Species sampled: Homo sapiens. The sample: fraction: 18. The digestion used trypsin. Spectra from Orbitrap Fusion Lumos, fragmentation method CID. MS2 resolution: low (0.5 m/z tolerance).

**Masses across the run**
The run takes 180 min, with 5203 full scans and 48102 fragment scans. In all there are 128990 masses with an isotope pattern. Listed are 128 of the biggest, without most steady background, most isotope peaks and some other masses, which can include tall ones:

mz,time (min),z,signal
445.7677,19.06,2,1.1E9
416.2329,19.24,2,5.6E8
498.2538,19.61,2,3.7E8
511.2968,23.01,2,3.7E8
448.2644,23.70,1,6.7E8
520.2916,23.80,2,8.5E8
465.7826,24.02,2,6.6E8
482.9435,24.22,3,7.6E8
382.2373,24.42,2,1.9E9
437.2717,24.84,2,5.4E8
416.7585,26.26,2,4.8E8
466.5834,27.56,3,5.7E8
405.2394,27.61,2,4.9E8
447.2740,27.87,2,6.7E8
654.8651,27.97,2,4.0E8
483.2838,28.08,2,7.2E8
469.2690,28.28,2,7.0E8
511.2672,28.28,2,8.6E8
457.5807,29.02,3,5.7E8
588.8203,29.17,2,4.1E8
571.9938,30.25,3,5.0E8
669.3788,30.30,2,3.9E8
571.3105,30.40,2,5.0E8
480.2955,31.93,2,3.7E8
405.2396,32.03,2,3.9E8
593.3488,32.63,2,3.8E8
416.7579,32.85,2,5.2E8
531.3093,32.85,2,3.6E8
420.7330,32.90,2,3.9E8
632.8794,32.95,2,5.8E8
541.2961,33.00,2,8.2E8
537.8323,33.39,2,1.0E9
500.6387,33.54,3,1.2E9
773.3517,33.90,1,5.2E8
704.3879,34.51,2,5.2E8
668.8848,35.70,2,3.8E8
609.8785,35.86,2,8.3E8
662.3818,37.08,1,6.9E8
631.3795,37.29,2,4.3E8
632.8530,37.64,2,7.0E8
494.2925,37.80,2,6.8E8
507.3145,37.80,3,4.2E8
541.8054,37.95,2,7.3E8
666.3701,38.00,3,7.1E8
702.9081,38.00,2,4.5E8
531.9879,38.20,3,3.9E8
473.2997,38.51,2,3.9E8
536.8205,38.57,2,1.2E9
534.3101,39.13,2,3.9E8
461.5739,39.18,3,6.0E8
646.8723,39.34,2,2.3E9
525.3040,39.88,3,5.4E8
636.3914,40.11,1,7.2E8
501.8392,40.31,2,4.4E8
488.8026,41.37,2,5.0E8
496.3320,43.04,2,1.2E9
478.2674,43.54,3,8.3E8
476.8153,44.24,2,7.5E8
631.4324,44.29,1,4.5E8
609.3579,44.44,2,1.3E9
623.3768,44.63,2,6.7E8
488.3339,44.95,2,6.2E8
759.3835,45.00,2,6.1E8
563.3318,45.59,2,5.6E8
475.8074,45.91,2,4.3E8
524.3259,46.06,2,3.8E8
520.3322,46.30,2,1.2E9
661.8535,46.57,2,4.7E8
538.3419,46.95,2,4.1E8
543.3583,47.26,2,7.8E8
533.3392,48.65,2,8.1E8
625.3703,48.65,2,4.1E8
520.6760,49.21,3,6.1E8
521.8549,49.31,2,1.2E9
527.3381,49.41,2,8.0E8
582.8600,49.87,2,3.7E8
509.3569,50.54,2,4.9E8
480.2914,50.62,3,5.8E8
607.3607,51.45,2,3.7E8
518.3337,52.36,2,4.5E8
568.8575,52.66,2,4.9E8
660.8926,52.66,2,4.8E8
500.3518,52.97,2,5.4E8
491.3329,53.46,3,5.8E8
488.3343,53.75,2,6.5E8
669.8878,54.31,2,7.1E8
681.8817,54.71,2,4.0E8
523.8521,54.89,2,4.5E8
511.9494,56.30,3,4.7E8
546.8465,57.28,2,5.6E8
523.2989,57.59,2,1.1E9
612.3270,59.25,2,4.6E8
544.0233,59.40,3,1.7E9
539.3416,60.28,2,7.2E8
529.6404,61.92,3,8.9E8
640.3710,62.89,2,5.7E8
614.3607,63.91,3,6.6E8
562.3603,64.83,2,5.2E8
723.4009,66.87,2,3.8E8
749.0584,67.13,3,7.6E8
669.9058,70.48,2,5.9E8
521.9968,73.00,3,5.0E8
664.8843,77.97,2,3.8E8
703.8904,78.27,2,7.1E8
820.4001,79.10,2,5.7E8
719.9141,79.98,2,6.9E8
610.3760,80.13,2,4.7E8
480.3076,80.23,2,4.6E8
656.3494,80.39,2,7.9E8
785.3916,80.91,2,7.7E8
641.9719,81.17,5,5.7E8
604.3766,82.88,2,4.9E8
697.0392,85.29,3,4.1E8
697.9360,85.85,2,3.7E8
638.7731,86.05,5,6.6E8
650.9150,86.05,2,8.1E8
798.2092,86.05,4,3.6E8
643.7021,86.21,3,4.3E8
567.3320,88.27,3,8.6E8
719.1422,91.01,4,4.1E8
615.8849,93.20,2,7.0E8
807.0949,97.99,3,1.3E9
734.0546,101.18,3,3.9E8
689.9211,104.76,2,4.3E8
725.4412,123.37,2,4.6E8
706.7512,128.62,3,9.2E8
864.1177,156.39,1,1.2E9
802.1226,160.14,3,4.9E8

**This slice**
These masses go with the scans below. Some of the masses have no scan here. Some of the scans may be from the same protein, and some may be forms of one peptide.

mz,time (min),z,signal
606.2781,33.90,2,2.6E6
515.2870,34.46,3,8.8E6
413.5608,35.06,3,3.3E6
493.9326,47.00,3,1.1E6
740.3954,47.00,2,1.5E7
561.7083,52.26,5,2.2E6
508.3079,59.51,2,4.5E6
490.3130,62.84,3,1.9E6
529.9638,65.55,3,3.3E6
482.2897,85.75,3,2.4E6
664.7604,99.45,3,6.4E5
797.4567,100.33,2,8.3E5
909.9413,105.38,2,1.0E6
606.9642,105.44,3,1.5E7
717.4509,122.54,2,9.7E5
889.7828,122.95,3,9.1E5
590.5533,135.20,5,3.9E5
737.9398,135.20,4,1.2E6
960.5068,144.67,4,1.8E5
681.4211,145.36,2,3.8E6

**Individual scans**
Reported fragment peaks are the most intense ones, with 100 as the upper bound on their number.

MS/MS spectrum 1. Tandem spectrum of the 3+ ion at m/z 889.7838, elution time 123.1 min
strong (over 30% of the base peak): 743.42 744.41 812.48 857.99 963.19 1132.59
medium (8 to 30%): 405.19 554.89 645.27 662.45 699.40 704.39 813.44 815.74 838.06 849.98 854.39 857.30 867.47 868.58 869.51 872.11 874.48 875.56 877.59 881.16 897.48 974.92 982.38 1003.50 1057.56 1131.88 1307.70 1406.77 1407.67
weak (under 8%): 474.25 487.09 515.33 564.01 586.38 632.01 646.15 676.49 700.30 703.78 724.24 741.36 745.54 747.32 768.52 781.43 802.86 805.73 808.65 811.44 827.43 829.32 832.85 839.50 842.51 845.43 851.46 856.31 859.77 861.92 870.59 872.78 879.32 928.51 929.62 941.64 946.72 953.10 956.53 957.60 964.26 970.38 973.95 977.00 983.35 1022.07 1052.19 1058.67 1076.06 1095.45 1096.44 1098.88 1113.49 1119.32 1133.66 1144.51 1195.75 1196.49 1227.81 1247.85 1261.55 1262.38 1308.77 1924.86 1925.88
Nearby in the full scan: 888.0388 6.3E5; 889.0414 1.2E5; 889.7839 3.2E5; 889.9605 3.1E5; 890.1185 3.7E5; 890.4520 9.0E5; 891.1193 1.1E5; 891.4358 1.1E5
ID: (tmt)-ENLLIGSTSYVEEEMPQIETR, 0.99
Source protein: Protein ECT2 (ECT2, Q9H8V3)
Interpreted peaks: 743.42 y6 | 1132.59 y9 | 744.41 y6 iso1 | 963.19 b15^2 | 812.48 b5 | 897.48 b14^2 | 874.48 y7 | 1131.88 b18^2 | 813.44 b5 iso1 | 869.51 b6 | 1307.70 b10 | 1003.50 y8 | 405.19 y3 | 1057.56 b8 | 699.40 b4 | 875.56 y7 iso1 | 645.27 b10-18^2 | 704.39 b11^2 | 1406.77 b11 | 1407.67 b11 iso1 | 1261.55 y10 | 1133.66 y9 iso1 | 851.46 b6-18 | 956.53 b7 | 768.52 b12^2 | 1308.77 b10 iso1 | 870.59 b6 iso1 | 1058.67 b8 iso1 | 1924.86 b15 | 586.38 b3 | 1925.88 b15 iso1 | 700.30 b4 iso1 | 957.60 b7 iso1 | 1262.38 y10 iso1

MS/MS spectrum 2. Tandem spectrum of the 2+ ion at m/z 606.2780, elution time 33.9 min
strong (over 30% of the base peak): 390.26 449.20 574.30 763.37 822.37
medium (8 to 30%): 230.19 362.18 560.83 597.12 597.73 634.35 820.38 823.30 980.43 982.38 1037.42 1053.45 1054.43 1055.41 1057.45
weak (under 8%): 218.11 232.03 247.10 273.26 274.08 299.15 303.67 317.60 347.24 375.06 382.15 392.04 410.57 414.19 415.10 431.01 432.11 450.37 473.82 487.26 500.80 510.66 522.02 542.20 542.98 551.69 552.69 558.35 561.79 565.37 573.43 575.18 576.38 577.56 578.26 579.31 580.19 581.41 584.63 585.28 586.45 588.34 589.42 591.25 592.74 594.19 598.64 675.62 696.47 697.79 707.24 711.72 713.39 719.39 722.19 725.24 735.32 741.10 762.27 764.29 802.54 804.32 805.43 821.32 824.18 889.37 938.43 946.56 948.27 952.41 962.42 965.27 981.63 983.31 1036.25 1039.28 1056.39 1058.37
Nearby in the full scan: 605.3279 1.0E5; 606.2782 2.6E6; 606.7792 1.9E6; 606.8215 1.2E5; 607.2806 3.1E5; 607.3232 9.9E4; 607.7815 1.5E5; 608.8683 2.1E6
ID: (tmt)-C(cam)PFEGC(cam)GR, 0.99
Source protein: Zinc finger protein 143 (ZNF143, P52747) (or a close relative)
Interpreted peaks: 822.37 y7 | 763.37 b4 | 449.20 y4 | 390.26 b1 | 362.18 a1 | 634.35 b3 | 820.38 b5 | 980.43 b6 | 597.12 p-18^2 | 1037.42 b7 | 823.30 y7 iso1 | 764.29 b4 iso1 | 432.11 y4-17 | 578.26 y5 | 725.24 y6 | 392.04 y3 | 487.26 b2 | 805.43 y7-17 | 821.32 b5 iso1 | 981.63 b6 iso1 | 450.37 y4 iso1

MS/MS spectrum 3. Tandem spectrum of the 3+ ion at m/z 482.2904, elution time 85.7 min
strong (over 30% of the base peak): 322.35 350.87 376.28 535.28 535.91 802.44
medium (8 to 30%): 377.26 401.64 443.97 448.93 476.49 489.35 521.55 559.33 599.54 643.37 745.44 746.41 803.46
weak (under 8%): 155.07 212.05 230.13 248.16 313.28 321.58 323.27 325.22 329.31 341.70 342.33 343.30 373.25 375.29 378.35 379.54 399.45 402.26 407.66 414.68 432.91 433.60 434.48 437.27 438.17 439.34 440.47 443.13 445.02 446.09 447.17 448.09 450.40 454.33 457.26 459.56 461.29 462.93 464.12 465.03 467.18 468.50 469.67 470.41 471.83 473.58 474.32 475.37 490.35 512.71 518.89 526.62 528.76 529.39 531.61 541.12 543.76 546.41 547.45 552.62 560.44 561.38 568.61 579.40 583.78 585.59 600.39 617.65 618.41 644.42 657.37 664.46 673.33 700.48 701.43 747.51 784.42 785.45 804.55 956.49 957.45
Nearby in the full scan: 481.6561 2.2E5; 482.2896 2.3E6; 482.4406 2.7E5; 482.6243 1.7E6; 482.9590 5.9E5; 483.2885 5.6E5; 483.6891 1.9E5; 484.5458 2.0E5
ID: (tmt)-SEIWGPGLK(tmt), 0.99
Source protein: Protein O-glucosyltransferase 2 (POGLUT2, Q6UW63)
Interpreted peaks: 322.35 y4^2 | 376.28 y1 | 350.87 y5^2 | 535.28 b8^2 | 802.44 b5 | 476.49 p-18^3 | 745.44 b4 | 803.46 b5 iso1 | 746.41 b4 iso1 | 377.26 y1 iso1 | 443.97 y6^2 | 489.35 y2 | 559.33 b3 | 401.64 b5^2 | 643.37 y4 | 546.41 y3 | 956.49 b7 | 373.25 b4^2 | 700.48 y5 | 957.45 b7 iso1 | 560.44 b3 iso1 | 529.39 y3-17 | 701.43 y5 iso1

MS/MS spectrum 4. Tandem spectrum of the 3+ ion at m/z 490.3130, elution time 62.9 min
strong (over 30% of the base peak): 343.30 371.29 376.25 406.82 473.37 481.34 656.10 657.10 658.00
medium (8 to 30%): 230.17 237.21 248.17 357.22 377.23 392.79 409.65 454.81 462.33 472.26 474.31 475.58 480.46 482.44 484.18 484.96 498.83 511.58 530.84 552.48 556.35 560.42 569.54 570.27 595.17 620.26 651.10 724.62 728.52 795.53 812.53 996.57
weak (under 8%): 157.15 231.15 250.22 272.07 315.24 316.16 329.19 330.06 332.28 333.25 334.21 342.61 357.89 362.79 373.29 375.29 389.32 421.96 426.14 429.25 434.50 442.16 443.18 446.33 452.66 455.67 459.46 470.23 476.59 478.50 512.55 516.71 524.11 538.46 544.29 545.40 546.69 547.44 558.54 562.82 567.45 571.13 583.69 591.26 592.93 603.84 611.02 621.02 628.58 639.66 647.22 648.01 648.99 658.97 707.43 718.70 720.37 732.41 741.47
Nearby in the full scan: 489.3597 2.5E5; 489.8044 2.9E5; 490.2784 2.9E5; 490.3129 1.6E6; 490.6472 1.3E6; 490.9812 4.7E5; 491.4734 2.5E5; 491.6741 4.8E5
ID: (tmt)-LRLEAPSPK(tmt), 0.99
Source protein: PDZ domain-containing protein 8 (PDZD8, Q8NEN9)
Interpreted peaks: 473.37 y2 | 371.29 b4^2 | 406.82 b5^2 | 343.30 b1 | 376.25 y1 | 481.34 b2-18 | 560.42 y3 | 795.53 b5-17 | 728.52 y5 | 498.83 b7^2 | 237.21 y2^2 | 474.31 y2 iso1 | 812.53 b5 | 996.57 b7 | 315.24 a1 | 741.47 b4 | 547.44 b8^2 | 429.25 y6^2

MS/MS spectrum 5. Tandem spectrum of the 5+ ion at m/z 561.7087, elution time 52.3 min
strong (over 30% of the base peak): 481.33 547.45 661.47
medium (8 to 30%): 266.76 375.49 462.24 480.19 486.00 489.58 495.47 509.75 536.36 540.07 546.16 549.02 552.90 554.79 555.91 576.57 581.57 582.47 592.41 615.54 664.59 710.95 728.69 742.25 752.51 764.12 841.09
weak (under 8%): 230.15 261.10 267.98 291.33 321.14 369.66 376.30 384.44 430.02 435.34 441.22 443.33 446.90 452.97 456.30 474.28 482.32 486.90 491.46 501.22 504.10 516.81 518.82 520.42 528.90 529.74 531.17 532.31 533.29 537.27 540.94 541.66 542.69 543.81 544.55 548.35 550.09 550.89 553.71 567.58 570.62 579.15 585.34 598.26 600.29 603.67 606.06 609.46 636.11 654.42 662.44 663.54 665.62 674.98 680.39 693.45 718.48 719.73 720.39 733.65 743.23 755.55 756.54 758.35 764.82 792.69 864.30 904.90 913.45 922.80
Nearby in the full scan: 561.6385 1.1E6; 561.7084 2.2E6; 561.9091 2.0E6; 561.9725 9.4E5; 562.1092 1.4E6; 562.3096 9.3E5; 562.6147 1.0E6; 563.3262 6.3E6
ID: (tmt)-IHTGEK(tmt)PYVC(cam)TVPGC(cam)DK(tmt)R, 0.95
Source protein: Zinc finger protein 143 (ZNF143, P52747)
Interpreted peaks: 481.33 y6^2 | 661.47 y9^2 | 495.47 b9^3 | 581.57 y8^2 or b3 | 710.95 y10^2 | 266.76 y2^2 | 480.19 b2 | 462.24 b2-18 | 615.54 b12^3 | 742.25 y15^3 or b9^2 | 841.09 y12^2

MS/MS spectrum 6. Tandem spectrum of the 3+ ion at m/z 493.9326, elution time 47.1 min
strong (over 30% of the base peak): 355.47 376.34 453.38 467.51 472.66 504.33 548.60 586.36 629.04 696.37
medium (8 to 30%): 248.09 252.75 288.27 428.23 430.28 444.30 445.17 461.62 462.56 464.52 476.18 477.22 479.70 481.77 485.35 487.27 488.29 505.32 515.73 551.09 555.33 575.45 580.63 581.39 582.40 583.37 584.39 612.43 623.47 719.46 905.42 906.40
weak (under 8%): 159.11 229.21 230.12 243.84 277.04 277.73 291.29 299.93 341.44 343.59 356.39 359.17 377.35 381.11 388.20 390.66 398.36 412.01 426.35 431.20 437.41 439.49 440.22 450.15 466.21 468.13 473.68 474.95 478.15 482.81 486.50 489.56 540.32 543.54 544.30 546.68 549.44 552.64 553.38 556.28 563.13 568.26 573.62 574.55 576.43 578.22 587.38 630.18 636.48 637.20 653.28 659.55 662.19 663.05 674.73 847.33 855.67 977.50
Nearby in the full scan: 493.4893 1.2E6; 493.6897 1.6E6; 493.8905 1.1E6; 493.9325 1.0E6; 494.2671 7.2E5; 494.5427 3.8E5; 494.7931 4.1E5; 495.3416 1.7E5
ID: (tmt)-GTDDTWAQK(tmt), 0.90
Source protein: Unconventional myosin-Va (MYO5A, Q9Y4I1)
Interpreted peaks: 453.38 b6^2 | 504.33 y2 | 376.34 y1 | 488.29 p-18^3 | 485.35 b3-18 | 444.30 b6-18^2 | 288.27 y3^2 | 905.42 b6 | 505.32 y2 iso1 | 719.46 b5 | 575.45 y3 | 906.40 b6 iso1 | 487.27 y2-17 | 388.20 b2 | 159.11 imm(W) | 377.35 y1 iso1 | 486.50 b3-18 iso1 | 977.50 y6

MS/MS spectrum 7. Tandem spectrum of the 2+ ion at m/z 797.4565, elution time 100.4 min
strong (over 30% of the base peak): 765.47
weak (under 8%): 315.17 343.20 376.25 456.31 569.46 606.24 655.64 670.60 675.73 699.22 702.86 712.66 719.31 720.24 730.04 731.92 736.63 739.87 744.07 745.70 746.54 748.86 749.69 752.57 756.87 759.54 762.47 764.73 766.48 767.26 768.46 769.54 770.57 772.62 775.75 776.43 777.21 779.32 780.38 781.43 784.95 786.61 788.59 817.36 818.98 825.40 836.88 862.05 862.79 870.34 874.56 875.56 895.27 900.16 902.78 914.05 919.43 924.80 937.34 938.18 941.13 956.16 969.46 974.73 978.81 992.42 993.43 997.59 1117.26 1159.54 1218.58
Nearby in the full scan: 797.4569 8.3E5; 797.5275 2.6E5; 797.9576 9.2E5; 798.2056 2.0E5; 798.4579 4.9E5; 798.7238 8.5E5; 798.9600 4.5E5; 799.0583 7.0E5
ID: (tmt)-M(ox)NEVISLWK(tmt), 0.55
Source protein: Spectrin alpha chain, non-erythrocytic 1 (SPTAN1, Q13813), if the peptide is right
Interpreted peaks: 788.59 p-18^2 | 762.47 y4 | 376.25 y1 | 974.73 y6

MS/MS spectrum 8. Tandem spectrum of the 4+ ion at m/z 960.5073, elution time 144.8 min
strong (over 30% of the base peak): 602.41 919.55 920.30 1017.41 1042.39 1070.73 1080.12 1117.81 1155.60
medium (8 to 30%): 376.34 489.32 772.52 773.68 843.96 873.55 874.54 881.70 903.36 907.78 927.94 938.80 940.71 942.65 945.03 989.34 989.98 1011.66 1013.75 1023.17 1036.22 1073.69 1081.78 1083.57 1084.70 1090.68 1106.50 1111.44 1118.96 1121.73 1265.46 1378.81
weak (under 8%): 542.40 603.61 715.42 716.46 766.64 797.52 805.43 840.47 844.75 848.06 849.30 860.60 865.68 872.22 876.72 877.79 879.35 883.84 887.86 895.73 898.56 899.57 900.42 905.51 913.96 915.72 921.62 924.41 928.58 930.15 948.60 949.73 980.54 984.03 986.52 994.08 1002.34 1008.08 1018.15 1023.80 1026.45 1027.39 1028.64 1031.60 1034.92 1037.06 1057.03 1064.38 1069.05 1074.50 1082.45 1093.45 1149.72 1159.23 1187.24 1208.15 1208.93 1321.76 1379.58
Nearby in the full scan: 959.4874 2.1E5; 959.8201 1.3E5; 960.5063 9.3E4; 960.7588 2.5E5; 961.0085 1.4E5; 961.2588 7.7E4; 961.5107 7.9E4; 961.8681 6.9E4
ID: (tmt)-FVSAIEGM(ox)HPNQEDHETFVDINPLTGIILK(tmt), 0.98
Source protein: Lysosome membrane protein 2 (SCARB2, Q14108)
Interpreted peaks: 1117.81 b28^3 | 919.55 b22^3 | 1080.12 b27^3 | 1042.39 b26^3 | 602.41 y3 | 772.52 y5 | 1083.57 y8 | 873.55 y6 | 1378.81 b22^2 | 489.32 y2 | 1265.46 b20^2 | 942.65 y15-18^2 | 881.70 b21^3 | 1023.17 b25^3 | 773.68 y5 iso1 | 874.54 y6 iso1 | 376.34 y1 | 1321.76 b21^2 | 715.42 y4 | 603.61 y3 iso1

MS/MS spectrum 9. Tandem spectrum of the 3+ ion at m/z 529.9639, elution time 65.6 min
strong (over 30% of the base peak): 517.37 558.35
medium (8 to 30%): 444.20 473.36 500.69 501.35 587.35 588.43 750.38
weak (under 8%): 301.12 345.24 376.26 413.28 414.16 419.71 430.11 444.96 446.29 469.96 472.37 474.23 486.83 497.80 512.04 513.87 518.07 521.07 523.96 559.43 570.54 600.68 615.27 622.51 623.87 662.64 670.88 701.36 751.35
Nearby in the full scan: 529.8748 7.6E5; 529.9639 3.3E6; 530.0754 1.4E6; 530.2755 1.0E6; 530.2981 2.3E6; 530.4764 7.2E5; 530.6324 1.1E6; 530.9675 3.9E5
ID: (tmt)-DLEYHLDPK(tmt), 0.99
Source protein: Unconventional myosin-Va (MYO5A, Q9Y4I1)
Interpreted peaks: 558.35 b7^2 | 473.36 y2 | 444.20 b5^2 | 587.35 b3 | 750.38 b4 | 500.69 b6^2 | 701.36 y4 | 376.26 y1 | 474.23 y2 iso1 | 751.35 b4 iso1

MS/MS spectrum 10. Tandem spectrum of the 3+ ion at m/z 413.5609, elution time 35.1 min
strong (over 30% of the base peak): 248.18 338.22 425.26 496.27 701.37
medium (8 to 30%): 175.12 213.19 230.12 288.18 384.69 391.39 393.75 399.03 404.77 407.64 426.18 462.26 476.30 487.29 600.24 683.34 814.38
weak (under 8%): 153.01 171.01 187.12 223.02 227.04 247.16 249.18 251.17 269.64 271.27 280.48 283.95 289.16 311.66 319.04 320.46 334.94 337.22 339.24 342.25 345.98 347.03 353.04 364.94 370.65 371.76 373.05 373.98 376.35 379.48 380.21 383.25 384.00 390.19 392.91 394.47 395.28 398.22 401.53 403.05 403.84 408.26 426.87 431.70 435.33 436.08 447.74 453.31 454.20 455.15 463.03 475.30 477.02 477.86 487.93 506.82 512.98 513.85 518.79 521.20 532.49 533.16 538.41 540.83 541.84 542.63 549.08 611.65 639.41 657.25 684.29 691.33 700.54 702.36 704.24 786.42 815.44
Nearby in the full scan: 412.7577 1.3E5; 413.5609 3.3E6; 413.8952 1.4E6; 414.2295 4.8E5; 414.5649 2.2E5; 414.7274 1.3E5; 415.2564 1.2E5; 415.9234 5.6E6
ID: not identified

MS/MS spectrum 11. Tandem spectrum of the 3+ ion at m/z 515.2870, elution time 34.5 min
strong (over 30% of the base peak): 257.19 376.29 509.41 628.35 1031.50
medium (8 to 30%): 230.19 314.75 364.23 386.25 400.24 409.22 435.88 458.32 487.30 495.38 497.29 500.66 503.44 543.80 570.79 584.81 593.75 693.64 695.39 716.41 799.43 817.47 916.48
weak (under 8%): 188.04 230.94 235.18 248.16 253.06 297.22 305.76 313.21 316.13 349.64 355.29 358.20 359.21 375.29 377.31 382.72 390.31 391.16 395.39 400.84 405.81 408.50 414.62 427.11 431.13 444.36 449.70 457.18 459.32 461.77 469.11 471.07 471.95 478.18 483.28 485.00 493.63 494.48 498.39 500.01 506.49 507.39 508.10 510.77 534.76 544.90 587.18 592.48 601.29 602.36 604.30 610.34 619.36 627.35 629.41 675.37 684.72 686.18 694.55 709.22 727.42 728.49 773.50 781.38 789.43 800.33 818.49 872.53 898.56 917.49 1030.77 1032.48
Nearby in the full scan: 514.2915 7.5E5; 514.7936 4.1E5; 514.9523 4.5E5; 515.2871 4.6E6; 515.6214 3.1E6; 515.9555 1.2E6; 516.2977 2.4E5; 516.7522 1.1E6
ID: (tmt)-IDGSNTVDHK(tmt), 0.99
Source protein: 5'-3' exoribonuclease 1 (XRN1, Q8IZH2)
Interpreted peaks: 509.41 p-18^3 | 628.35 y3 | 376.29 y1 | 1031.50 b8 | 257.19 y2^2 | 817.47 b6 | 314.75 y3^2 | 543.80 y8^2 | 400.24 b6-18^2 | 487.30 a3 | 799.43 b6-18 | 716.41 b5 | 584.81 b9^2 | 458.32 b2 | 409.22 b6^2 | 495.38 y2-18 | 916.48 b7 | 497.29 b3-18 | 364.23 y4^2 | 727.42 y4 | 602.36 b4 | 601.29 y9^2 | 629.41 y3 iso1 | 610.34 y3-18 | 1032.48 b8 iso1 | 377.31 y1 iso1 | 498.39 b3-18 iso1 | 818.49 b6 iso1 | 800.33 b6-18 iso1 | 728.49 y4 iso1 | 459.32 b2 iso1 | 917.49 b7 iso1

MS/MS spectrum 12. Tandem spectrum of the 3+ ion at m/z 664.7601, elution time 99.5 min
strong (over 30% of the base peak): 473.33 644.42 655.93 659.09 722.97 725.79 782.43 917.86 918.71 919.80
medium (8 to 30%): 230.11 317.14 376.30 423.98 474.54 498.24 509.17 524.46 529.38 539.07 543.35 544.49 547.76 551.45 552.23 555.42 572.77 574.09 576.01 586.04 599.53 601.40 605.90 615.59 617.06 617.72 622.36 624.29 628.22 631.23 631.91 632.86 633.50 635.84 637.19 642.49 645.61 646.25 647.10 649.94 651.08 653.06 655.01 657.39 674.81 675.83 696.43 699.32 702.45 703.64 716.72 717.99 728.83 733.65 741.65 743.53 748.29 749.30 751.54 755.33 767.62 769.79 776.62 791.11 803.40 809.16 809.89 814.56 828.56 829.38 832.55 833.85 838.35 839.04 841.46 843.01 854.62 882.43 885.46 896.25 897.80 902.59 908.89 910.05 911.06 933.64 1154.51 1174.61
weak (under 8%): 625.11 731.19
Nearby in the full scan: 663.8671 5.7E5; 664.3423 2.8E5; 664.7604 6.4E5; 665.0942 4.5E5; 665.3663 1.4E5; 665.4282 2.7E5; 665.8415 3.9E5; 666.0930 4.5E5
ID: (tmt)-SLLTSTINSIK(tmt)K(tmt), 0.99
Source protein: Unconventional myosin-Va (MYO5A, Q9Y4I1)
Interpreted peaks: 659.09 p-18^3 | 725.79 y9^2 | 473.33 b7^2 | 782.43 y10^2 | 644.42 b4 | 376.30 y1 | 809.16 b11^2 | 733.65 y2 | 543.35 b3 | 574.09 b9^2 | 832.55 b6 | 933.64 y4 | 317.14 b1 | 645.61 b4 iso1 | 731.19 b5

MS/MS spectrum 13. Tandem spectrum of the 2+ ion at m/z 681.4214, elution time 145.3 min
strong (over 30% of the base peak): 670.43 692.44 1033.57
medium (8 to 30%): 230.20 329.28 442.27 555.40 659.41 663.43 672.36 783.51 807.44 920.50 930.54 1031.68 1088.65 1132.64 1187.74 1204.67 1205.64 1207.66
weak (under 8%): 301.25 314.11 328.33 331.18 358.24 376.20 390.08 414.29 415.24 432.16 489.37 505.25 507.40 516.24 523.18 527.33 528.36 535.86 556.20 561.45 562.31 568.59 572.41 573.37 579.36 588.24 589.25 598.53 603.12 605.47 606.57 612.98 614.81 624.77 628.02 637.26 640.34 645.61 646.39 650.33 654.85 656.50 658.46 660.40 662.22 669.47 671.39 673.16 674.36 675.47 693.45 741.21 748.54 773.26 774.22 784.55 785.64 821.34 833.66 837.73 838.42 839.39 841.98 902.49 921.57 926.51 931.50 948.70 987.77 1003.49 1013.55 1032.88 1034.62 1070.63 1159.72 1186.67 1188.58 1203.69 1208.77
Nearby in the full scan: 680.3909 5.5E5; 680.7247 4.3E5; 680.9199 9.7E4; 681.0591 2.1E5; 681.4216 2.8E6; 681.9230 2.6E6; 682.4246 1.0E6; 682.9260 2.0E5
ID: (tmt)-VLLDIFTGVR, 0.99
Source protein: DNA ligase 3 (LIG3, P49916)
Interpreted peaks: 692.44 y6 | 670.43 b4 | 1033.57 y9 | 920.50 y8 | 807.44 y7 | 672.36 p-18^2 | 329.28 b1 | 783.51 b5 | 442.27 b2 | 930.54 b6 | 1088.65 b8 | 555.40 b3 | 1031.68 b7 | 1187.74 b9 | 301.25 a1 | 693.45 y6 iso1 | 579.36 y5 | 1034.62 y9 iso1 | 671.39 b4 iso1 | 562.31 y5-17 | 1070.63 b8-18 | 415.24 y4-17 | 1013.55 b7-18 | 314.11 y3-17 | 432.16 y4 | 1159.72 a9 | 921.57 y8 iso1 | 1188.58 b9 iso1 | 931.50 b6 iso1 | 784.55 b5 iso1 | 1032.88 b7 iso1

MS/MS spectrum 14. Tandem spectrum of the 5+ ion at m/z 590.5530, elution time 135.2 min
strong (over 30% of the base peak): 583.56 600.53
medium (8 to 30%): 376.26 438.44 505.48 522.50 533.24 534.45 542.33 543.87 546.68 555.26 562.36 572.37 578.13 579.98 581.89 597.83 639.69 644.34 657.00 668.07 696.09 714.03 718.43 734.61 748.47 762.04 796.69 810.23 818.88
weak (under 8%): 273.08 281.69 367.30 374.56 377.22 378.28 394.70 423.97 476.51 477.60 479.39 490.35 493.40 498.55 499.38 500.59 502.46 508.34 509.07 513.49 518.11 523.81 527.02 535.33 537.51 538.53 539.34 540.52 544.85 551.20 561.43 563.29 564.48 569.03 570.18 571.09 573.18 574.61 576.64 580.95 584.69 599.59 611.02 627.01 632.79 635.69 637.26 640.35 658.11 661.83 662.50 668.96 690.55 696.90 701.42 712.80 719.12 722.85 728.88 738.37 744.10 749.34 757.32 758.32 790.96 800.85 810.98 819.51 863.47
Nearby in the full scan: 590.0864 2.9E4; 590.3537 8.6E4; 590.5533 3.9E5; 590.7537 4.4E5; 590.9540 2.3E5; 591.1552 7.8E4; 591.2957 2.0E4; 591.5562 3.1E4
ID: (tmt)-K(tmt)GDILTLLNSTNK(tmt)DWWK(tmt), 0.99
Source protein: Spectrin alpha chain, non-erythrocytic 1 (SPTAN1, Q13813)
Interpreted peaks: 600.53 b7^2 | 644.34 b2 | 562.36 y2 | 376.26 y1 | 734.61 b14^3 | 668.07 y6^2 | 657.00 b8^2 | 714.03 b9^2 | 796.69 b15^3 | 762.04 y8^2 | 818.88 y9^2 | 718.43 y7^2 | 543.87 b6^2 | 748.47 y3 | 377.22 y1 iso1 | 563.29 y2 iso1 | 863.47 y4 | 749.34 y3 iso1

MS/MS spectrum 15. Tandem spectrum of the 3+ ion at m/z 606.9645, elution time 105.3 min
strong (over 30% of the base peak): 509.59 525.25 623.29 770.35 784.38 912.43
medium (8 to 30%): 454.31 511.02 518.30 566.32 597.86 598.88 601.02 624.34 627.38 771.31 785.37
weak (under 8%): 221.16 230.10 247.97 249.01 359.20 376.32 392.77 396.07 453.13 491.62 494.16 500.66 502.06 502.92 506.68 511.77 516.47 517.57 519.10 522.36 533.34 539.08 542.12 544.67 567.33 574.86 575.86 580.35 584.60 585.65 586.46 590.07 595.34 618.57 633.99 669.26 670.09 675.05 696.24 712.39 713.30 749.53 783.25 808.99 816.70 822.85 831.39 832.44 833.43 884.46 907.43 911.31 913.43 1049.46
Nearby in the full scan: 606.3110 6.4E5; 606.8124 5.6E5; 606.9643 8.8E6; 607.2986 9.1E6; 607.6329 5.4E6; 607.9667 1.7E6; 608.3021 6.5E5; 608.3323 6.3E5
ID: (tmt)-EYFDQHFGPFFR, 0.99
Source protein: NPC intracellular cholesterol transporter 1 (NPC1, O15118)
Interpreted peaks: 784.38 b4 | 770.35 y6 | 623.29 y5 | 525.25 b6^2 | 912.43 b5 | 598.88 b7^2 | 518.30 y8^2 | 566.32 y4 | 454.31 y7^2 | 771.31 y6 iso1 | 785.37 b4 iso1 | 627.38 b8^2 | 601.02 p-18^3 | 624.34 y5 iso1 | 907.43 y7 | 913.43 b5 iso1 | 669.26 b3 | 822.85 b11^2 | 749.53 b10^2 | 575.86 y9^2 | 522.36 b2 | 670.09 b3 iso1 | 567.33 y4 iso1

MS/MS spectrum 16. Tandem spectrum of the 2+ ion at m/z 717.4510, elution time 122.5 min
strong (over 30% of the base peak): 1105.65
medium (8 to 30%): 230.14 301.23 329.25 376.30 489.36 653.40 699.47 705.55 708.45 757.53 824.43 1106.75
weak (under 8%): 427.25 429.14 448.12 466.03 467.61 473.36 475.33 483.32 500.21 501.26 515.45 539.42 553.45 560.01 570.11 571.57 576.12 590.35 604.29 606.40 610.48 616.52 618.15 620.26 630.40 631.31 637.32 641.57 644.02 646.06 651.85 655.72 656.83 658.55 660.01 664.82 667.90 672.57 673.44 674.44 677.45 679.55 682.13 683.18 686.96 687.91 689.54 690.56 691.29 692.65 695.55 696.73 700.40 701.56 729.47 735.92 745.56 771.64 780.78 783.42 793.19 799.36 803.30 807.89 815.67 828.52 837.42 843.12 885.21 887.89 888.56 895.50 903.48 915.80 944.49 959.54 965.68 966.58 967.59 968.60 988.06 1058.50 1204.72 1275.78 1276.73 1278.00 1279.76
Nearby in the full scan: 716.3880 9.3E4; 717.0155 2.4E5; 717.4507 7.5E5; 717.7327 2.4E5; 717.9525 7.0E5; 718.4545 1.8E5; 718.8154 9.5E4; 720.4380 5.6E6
ID: (tmt)-VPLAFAMVK(tmt), 0.99
Source protein: Small subunit processome component 20 homolog (UTP20, O75691)
Interpreted peaks: 1105.65 y8 | 329.25 b1 | 376.30 y1 | 824.43 y5 | 757.53 b5 | 301.23 a1 | 1106.75 y8 iso1 | 708.45 p-18^2 | 610.48 b4 | 895.50 y6 | 475.33 y2 | 677.45 y4 | 828.52 b6 | 606.40 y3 | 959.54 b7 | 539.42 b3 | 729.47 a5

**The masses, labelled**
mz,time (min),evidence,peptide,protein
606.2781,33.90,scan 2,(tmt)-C(cam)PFEGC(cam)GR,ZNF143 (or a close relative)
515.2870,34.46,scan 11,(tmt)-IDGSNTVDHK(tmt),XRN1
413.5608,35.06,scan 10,no label,-
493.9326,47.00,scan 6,(tmt)-GTDDTWAQK(tmt),MYO5A
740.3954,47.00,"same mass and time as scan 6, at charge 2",(tmt)-GTDDTWAQK(tmt),MYO5A
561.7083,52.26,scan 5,(tmt)-IHTGEK(tmt)PYVC(cam)TVPGC(cam)DK(tmt)R,ZNF143
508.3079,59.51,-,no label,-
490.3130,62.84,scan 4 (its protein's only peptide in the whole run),(tmt)-LRLEAPSPK(tmt),PDZD8 (rests on one peptide)
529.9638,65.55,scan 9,(tmt)-DLEYHLDPK(tmt),MYO5A
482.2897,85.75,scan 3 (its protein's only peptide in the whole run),(tmt)-SEIWGPGLK(tmt),POGLUT2 (rests on one peptide)
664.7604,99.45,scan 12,(tmt)-SLLTSTINSIK(tmt)K(tmt),MYO5A
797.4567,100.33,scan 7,(tmt)-M(ox)NEVISLWK(tmt) (uncertain),"SPTAN1, if the peptide is right"
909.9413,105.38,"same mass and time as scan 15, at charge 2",(tmt)-EYFDQHFGPFFR,NPC1
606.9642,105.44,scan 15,(tmt)-EYFDQHFGPFFR,NPC1
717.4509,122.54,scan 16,(tmt)-VPLAFAMVK(tmt),UTP20
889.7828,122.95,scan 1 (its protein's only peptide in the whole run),(tmt)-ENLLIGSTSYVEEEMPQIETR,ECT2 (rests on one peptide)
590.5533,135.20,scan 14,(tmt)-K(tmt)GDILTLLNSTNK(tmt)DWWK(tmt),SPTAN1
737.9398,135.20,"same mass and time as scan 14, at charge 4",(tmt)-K(tmt)GDILTLLNSTNK(tmt)DWWK(tmt),SPTAN1
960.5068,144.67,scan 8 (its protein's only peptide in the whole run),(tmt)-FVSAIEGM(ox)HPNQEDHETFVDINPLTGIILK(tmt),SCARB2 (rests on one peptide)
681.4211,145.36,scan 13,(tmt)-VLLDIFTGVR,LIG3

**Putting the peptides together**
- Scans 2 and 5: 2 peptides of Zinc finger protein 143 (ZNF143, P52747). These scans cover residues 329-336 and 380-397 of its 638 residues. 1 of the peptides could also come from a close relative.
- Scans 6, 9 and 12: 3 peptides of Unconventional myosin-Va (MYO5A, Q9Y4I1). These scans cover residues 47-55, 518-526 and 1531-1542 of its 1855 residues.